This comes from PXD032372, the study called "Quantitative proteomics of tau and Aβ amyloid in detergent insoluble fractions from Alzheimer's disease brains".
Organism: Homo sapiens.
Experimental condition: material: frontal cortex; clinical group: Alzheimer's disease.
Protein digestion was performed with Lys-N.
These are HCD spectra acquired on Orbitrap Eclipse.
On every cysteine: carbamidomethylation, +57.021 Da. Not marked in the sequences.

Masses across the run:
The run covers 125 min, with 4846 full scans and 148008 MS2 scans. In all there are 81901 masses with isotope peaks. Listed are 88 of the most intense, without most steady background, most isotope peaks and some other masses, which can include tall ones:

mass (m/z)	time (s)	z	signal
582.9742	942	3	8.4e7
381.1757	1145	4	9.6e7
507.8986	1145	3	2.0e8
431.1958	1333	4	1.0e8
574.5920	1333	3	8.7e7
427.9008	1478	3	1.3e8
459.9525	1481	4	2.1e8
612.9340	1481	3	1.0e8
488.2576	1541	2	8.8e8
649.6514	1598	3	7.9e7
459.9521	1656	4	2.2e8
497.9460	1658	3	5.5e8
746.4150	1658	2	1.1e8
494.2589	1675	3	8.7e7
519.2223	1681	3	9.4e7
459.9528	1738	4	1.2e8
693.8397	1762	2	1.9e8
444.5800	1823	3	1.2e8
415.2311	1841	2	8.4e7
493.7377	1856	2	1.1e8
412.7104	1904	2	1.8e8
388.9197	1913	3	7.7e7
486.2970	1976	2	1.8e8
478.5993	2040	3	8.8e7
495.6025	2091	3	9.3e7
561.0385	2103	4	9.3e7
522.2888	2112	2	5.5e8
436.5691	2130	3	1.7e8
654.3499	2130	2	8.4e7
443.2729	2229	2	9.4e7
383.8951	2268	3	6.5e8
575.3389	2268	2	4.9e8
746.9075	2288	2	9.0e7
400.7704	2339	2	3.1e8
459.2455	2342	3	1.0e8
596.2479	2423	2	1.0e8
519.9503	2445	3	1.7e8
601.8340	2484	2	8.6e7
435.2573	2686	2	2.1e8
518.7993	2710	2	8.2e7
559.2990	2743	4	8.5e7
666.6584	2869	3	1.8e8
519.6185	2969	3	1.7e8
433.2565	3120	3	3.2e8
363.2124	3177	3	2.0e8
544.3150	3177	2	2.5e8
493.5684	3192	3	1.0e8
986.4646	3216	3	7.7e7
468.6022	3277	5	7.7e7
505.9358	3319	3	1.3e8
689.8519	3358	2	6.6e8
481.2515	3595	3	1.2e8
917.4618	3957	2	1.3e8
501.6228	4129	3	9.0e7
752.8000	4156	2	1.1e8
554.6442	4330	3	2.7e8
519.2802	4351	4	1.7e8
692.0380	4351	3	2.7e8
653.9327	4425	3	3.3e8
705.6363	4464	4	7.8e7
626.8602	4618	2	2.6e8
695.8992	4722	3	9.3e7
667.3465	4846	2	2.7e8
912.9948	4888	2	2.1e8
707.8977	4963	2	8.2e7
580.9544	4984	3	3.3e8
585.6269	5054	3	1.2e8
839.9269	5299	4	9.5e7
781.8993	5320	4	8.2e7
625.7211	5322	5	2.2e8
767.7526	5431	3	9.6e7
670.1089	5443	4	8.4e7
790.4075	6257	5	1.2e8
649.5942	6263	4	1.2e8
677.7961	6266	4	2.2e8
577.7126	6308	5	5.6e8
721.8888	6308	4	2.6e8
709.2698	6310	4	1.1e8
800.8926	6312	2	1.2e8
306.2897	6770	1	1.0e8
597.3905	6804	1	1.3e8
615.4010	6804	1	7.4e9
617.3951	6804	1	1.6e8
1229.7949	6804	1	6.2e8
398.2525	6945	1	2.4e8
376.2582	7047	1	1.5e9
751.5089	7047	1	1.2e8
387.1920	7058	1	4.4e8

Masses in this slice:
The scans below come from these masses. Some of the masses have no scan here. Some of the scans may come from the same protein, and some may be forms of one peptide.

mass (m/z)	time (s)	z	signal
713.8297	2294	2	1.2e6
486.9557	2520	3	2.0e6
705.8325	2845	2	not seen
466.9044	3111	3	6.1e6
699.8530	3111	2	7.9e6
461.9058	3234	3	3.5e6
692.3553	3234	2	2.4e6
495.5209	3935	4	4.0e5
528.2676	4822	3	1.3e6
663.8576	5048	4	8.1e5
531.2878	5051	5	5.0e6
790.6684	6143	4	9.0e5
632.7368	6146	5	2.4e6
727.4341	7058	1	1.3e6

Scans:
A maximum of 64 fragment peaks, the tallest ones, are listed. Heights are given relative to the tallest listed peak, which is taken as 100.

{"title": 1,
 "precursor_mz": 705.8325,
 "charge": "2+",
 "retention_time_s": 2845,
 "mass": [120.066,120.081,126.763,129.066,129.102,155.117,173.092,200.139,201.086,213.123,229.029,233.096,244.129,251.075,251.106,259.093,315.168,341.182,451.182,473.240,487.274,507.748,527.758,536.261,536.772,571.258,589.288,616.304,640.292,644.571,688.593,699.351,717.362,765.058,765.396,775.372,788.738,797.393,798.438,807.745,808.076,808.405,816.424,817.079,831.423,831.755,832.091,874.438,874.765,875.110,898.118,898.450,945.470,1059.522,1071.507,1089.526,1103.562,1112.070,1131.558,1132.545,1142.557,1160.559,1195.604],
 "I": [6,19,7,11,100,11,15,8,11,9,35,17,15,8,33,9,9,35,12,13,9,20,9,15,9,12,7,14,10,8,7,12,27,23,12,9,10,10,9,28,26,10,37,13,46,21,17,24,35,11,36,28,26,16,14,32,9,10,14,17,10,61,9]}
Candidate sequences:
1. KVCVETVESGAMT (99%)
Ion assignments:
mz,ion
120.066,y1
251.106,y2
487.274,b4
616.304,b5
717.362,b6
816.424,b7
945.470,b8
473.240,b8(2+)
1089.526,b10
1160.559,b11
233.096,y2-H2O
699.351,b6-H2O
507.748,b9-H2O(2+)
1071.507,b10-H2O
536.261,b10-H2O(2+)
1142.557,b11-H2O

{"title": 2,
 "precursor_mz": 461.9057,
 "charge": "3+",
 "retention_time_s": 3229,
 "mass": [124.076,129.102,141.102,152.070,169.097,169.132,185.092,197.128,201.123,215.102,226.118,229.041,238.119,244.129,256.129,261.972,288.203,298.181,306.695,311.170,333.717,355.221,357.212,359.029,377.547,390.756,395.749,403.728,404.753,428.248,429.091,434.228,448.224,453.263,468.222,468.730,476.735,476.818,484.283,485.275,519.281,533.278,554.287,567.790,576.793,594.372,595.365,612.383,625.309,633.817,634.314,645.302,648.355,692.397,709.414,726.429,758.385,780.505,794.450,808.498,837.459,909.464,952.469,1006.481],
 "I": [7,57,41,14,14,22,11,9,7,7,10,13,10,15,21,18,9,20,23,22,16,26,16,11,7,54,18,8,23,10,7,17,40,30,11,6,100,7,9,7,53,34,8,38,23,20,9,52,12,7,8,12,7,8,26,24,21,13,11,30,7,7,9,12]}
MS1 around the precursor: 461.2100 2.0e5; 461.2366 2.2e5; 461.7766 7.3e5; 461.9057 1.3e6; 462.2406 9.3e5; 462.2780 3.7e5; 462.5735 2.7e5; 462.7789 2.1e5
Candidate sequences:
1. KDLAGCIHGLSNV (99%)
Ion assignments:
mz,ion
244.129,b2
357.212,b3
428.248,b4
485.275,b5
645.302,b6
758.385,b7
448.224,b8(2+)
952.469,b9
476.735,b9(2+)
533.278,b10(2+)
576.793,b11(2+)
633.817,b12(2+)
215.102,y2-NH3
226.118,b2-H2O
468.222,b9-NH3(2+)
567.790,b11-H2O(2+)
625.309,b12-NH3(2+)
634.314,b12(2+)+i

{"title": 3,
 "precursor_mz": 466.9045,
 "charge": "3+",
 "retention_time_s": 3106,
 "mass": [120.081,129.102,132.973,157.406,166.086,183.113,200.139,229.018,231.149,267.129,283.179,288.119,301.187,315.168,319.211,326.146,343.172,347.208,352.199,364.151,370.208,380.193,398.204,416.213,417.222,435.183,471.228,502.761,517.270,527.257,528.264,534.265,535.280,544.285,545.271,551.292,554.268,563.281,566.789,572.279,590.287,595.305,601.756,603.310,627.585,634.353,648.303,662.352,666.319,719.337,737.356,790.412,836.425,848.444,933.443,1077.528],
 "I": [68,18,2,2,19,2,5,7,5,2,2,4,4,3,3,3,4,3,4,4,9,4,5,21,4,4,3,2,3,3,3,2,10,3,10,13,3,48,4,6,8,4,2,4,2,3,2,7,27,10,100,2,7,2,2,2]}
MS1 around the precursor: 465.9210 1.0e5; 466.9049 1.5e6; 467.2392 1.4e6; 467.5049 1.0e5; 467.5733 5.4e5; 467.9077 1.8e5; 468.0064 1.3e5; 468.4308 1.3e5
Candidate sequences:
1. KATDFVADRAGTF (99%)
Ion assignments:
mz,ion
166.086,y1
551.292,y5
666.319,y6
737.356,y7
836.425,y8
200.139,b2
301.187,b3
416.213,b4
563.281,b5
662.352,b6
502.761,b9(2+)
566.789,b11(2+)
534.265,y5-NH3
648.303,y6-H2O
183.113,b2-NH3
283.179,b3-H2O
398.204,b4-H2O
545.271,b5-H2O
634.353,a6
288.119,int(ATD)
343.172,int(ADR)
364.151,int(TDF)
435.183,int(ATDF)
120.081,imm. F

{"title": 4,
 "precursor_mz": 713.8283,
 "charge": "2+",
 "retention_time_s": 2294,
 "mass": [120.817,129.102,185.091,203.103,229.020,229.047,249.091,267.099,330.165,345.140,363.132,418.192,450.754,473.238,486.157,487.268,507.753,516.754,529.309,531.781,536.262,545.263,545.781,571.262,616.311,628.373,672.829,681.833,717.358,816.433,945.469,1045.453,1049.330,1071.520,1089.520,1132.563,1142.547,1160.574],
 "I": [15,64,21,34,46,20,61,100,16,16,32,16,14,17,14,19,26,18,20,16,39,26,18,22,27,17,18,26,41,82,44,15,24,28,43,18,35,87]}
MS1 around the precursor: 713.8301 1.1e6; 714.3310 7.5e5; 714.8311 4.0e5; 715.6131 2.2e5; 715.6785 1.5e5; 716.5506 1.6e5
Relative to scan 1, the neutral mass is about 15.99 Da heavier. The peaks in common include that scan's b4, b5, b6, b7, b8, b8(2+) and b10. Shifted by that mass: that scan's y2 to 267.099.
Candidate sequences:
1. KVCVETVESGAM[Oxidation]T (99%)
Ion assignments:
mz,ion
267.099,y2
487.268,b4
616.311,b5
717.358,b6
816.433,b7
945.469,b8
473.238,b8(2+)
516.754,b9(2+)
1089.520,b10
545.263,b10(2+)
203.103,y2-CH4SO
249.091,y2-H2O
418.192,y5-CH4SO
507.753,b9-H2O(2+)
1071.520,b10-H2O
536.262,b10-H2O(2+)
1142.547,b11-H2O
681.833,prec-CH4SO(2+)
330.165,int(VET)
345.140,int(ESGA)
363.132,int(SGAM[Oxidation])

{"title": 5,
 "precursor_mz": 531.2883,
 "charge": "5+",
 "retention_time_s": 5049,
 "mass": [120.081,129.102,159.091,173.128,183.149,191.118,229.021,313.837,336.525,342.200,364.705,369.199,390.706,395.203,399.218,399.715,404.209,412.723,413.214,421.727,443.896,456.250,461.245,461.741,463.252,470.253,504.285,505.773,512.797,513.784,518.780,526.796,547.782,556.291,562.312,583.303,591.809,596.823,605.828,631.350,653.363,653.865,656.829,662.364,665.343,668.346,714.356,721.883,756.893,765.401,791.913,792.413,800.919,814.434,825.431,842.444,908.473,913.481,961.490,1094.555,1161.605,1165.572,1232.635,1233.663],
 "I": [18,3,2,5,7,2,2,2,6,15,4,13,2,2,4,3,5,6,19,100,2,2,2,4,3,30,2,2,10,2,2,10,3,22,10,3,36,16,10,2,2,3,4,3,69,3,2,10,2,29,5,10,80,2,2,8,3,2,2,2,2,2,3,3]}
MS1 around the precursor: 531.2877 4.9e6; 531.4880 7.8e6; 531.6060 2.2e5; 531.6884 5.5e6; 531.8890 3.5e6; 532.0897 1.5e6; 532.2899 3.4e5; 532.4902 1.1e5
Candidate sequences:
1. KGRPTSTNPIASIFAWTRGLEHRG (99%)
Ion assignments:
mz,ion
369.199,y3
668.346,y6
412.723,y7(2+)
463.252,y8(2+)
556.291,y9(2+)
591.809,y10(2+)
665.343,y11(2+)
443.896,y11(3+)
721.883,y12(2+)
765.401,y13(2+)
800.919,y14(2+)
364.705,b7(2+)
842.444,b8
421.727,b8(2+)
470.253,b9(2+)
313.837,b9(3+)
526.796,b10(2+)
562.312,b11(2+)
605.828,b12(2+)
662.364,b13(2+)
908.473,y8-NH3
1094.555,y9-NH3
547.782,y9-NH3(2+)
1165.572,y10-NH3
656.829,y11-NH3(2+)
756.893,y13-NH3(2+)
791.913,y14-H2O(2+)
792.413,y14-NH3(2+)
413.214,b8-NH3(2+)
461.245,b9-H2O(2+)
461.741,b9-NH3(2+)
596.823,b12-H2O(2+)
653.363,b13-H2O(2+)
120.081,imm. F
159.091,imm. W
653.865,b13-H2O(2+)+i

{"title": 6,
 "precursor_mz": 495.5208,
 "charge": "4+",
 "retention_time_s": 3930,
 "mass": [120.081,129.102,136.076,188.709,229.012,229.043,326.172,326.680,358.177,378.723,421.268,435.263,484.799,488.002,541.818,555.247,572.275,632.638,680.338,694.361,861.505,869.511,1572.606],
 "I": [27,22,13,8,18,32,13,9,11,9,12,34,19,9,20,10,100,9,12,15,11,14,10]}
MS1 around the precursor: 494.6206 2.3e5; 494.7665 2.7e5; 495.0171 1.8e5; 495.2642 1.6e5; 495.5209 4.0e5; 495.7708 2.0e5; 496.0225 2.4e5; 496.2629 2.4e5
Candidate sequences:
1. KTRAADLLVNPLDPRNAD (90%)
Ion assignments:
mz,ion
572.275,y5
378.723,b7(2+)
869.511,b8
435.263,b8(2+)
484.799,b9(2+)
541.818,b10(2+)
555.247,y5-NH3
326.172,int(PLD)

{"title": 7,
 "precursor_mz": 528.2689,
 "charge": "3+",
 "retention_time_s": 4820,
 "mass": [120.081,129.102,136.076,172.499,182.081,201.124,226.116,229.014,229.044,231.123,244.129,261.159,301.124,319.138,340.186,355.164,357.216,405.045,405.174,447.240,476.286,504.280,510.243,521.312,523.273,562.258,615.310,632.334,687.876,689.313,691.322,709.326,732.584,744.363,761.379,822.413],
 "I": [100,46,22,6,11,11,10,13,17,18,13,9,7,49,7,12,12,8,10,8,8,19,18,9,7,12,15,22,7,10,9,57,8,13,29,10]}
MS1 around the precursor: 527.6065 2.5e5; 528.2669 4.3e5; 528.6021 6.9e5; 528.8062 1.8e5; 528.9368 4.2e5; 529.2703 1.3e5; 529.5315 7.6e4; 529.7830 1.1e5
Candidate sequences:
1. KDIFQEIFDKHY (99%)
Ion assignments:
mz,ion
182.081,y1
319.138,y2
447.240,y3
562.258,y4
709.326,y5
355.164,y5(2+)
822.413,y6
244.129,b2
357.216,b3
504.280,b4
632.334,b5
761.379,b6
691.322,y5-H2O
226.116,b2-H2O
340.186,b3-NH3
615.310,b5-NH3
744.363,b6-NH3
476.286,a4
261.159,int(IF)
405.174,int(FQE)
120.081,imm. F
136.076,imm. Y

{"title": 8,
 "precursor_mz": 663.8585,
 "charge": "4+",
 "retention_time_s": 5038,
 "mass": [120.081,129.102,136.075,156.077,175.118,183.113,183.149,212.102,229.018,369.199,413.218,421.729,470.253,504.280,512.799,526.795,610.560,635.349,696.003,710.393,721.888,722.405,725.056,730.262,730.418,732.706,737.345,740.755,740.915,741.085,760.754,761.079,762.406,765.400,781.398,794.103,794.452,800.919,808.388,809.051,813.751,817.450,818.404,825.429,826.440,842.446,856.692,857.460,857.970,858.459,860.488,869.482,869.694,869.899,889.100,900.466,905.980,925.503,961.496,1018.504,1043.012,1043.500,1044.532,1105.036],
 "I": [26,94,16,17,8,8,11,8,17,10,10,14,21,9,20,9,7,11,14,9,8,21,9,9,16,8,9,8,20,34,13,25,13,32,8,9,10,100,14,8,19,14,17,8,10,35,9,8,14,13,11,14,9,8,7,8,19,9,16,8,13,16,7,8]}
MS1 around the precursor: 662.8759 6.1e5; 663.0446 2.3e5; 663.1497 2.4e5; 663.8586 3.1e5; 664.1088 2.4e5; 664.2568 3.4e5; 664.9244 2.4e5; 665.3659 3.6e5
The same neutral mass as scan 5, at another charge and at about the same time. Shared peaks include that scan's b8, b8(2+), b9(2+), b10(2+), y3, y12(2+), y13(2+) and y14(2+).
Candidate sequences:
1. KGRPTSTNPIASIFAWTRGLEHRG (90%)
Ion assignments:
mz,ion
369.199,y3
925.503,y8
721.888,y12(2+)
765.400,y13(2+)
800.919,y14(2+)
857.460,y15(2+)
905.980,y16(2+)
842.446,b8
421.729,b8(2+)
470.253,b9(2+)
526.795,b10(2+)
710.393,b7-H2O
825.429,b8-NH3
413.218,b8-NH3(2+)
120.081,imm. F

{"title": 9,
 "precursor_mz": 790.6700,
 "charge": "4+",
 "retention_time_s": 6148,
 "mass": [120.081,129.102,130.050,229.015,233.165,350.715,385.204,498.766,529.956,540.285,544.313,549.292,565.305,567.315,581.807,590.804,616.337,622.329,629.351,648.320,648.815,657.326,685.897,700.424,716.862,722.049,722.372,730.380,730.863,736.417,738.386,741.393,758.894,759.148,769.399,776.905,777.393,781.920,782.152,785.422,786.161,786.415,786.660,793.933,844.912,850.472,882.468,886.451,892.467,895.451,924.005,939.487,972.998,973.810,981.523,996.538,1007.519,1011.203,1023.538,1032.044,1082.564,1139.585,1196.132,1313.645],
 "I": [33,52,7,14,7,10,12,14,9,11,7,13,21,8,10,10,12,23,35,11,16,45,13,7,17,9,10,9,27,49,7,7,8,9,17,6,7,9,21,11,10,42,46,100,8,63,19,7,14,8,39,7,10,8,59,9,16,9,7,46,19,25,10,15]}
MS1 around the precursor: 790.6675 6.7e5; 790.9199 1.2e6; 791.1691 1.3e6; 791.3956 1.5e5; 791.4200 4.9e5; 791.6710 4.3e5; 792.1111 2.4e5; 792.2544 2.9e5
Candidate sequences:
1. KLNEHFLNTTDFLDTIKSNLDRALGRQ (99%)
Ion assignments:
mz,ion
544.313,y5
700.424,y6
350.715,y6(2+)
565.305,y10(2+)
629.351,y11(2+)
685.897,y12(2+)
736.417,y13(2+)
793.933,y14(2+)
850.472,y15(2+)
567.315,y15(3+)
924.005,y16(2+)
616.337,y16(3+)
981.523,y17(2+)
1032.044,y18(2+)
1082.564,y19(2+)
722.049,y19(3+)
1139.585,y20(2+)
1196.132,y21(2+)
892.467,y23(3+)
1011.203,y26(3+)
622.329,b5
769.399,b6
385.204,b6(2+)
882.468,b7
996.538,b8
498.766,b8(2+)
549.292,b9(2+)
1313.645,b11
657.326,b11(2+)
730.863,b12(2+)
844.912,b14(2+)
895.451,b15(2+)
130.050,y1-NH3
785.422,y14-NH3(2+)
972.998,y17-NH3(2+)
1023.538,y18-NH3(2+)
540.285,b9-H2O(2+)
590.804,b10-H2O(2+)
648.320,b11-H2O(2+)
648.815,b11-NH3(2+)
886.451,b15-H2O(2+)
1007.519,b17-NH3(2+)
786.161,prec-H2O(4+)
786.415,prec-NH3(4+)
120.081,imm. F
786.660,prec-NH3(4+)+i

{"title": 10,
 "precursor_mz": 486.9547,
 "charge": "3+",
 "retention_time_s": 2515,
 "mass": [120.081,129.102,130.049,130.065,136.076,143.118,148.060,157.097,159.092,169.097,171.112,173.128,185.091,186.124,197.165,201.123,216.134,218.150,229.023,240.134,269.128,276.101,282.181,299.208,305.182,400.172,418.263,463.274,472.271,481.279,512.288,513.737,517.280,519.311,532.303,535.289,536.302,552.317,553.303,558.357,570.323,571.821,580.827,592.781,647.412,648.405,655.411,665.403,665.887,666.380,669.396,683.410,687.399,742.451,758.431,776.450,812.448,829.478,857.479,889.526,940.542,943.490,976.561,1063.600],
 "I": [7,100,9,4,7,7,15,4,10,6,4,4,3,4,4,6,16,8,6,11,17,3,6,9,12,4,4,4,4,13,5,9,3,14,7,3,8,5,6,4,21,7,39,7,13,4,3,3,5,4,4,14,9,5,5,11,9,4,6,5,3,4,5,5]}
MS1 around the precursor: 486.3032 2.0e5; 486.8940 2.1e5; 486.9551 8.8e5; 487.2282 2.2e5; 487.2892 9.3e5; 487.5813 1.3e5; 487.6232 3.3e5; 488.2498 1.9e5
Candidate sequences:
1. KGLPSSIEKTISKA (99%)
Ion assignments:
mz,ion
218.150,y2
305.182,y3
418.263,y4
519.311,y5
647.412,y6
776.450,y7
889.526,y8
976.561,y9
1063.600,y10
532.303,y10(2+)
580.827,y11(2+)
665.887,y13(2+)
186.124,b2
299.208,b3
570.323,b6
683.410,b7
812.448,b8
940.542,b9
201.123,y2-NH3
758.431,y7-H2O
571.821,y11-H2O(2+)
169.097,b2-NH3
282.181,b3-NH3
552.317,b6-H2O
553.303,b6-NH3
665.403,b7-H2O
666.380,b7-NH3
512.288,b10-H2O(2+)
655.411,a7
481.279,prec-NH3(3+)
143.118,int(GL-CO)
157.097,int(PS-CO)
171.112,int(GL)
185.091,int(PS)
216.134,int(SK)

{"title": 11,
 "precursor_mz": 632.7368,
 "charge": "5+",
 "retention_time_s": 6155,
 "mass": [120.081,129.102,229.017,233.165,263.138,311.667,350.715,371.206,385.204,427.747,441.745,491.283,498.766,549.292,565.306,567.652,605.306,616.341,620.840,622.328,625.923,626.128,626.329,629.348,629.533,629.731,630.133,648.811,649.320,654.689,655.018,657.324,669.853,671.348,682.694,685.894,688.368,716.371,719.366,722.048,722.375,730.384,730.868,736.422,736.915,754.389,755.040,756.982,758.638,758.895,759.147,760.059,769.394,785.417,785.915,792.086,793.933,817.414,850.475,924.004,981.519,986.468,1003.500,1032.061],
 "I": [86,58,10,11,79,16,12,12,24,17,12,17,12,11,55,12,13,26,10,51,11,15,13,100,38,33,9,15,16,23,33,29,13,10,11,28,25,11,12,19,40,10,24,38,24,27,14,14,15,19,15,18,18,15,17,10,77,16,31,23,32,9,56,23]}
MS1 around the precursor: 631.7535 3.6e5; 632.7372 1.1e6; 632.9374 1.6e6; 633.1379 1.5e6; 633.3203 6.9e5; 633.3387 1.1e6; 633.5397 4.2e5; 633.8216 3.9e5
The same neutral mass as scan 9, in a different charge state and at about the same time. Shared peaks include that scan's y13(2+), y14(2+), y15(2+), y16(2+), y16(3+), y17(2+), y18(2+) and y19(3+).
Candidate sequences:
1. KLNEHFLNTTDFLDTIKSNLDRALGRQ (99%)
Ion assignments:
mz,ion
350.715,y6(2+)
565.306,y10(2+)
629.348,y11(2+)
685.894,y12(2+)
736.422,y13(2+)
491.283,y13(3+)
793.933,y14(2+)
850.475,y15(2+)
924.004,y16(2+)
616.341,y16(3+)
981.519,y17(2+)
654.689,y17(3+)
1032.061,y18(2+)
688.368,y18(3+)
722.048,y19(3+)
760.059,y20(3+)
622.328,b5
311.667,b5(2+)
769.394,b6
385.204,b6(2+)
441.745,b7(2+)
498.766,b8(2+)
549.292,b9(2+)
657.324,b11(2+)
730.868,b12(2+)
620.840,y11-NH3(2+)
785.417,y14-NH3(2+)
605.306,b5-NH3
648.811,b11-NH3(2+)
120.081,imm. F
655.018,y17(3+)+i
785.915,y14-NH3(2+)+i

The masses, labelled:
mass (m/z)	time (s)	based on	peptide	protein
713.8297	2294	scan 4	KVCVETVESGAM[Oxidation]T	IDH2
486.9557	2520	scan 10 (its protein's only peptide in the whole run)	KGLPSSIEKTISKA	IGHG4 (rests on one peptide)
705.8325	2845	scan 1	KVCVETVESGAMT	IDH2
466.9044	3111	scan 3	KATDFVADRAGTF	IDH2
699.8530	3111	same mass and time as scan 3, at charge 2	KATDFVADRAGTF	IDH2
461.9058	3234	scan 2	KDLAGCIHGLSNV	IDH2
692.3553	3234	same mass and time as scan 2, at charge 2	KDLAGCIHGLSNV	IDH2
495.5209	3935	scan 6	KTRAADLLVNPLDPRNAD	SRPK2
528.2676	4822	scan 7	KDIFQEIFDKHY	IDH2
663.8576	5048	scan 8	KGRPTSTNPIASIFAWTRGLEHRG	IDH2
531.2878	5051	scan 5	KGRPTSTNPIASIFAWTRGLEHRG	IDH2
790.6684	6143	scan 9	KLNEHFLNTTDFLDTIKSNLDRALGRQ	IDH2
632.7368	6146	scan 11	KLNEHFLNTTDFLDTIKSNLDRALGRQ	IDH2
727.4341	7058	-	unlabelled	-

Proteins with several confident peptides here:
- Scans 1, 2, 3, 4, 5, 7, 8, 9 and 11: 6 peptides of Isocitrate dehydrogenase [NADP], mitochondrial (IDH2, P48735). These scans cover residues 180-192, 263-274, 360-383 and 400-452 of its 452 residues.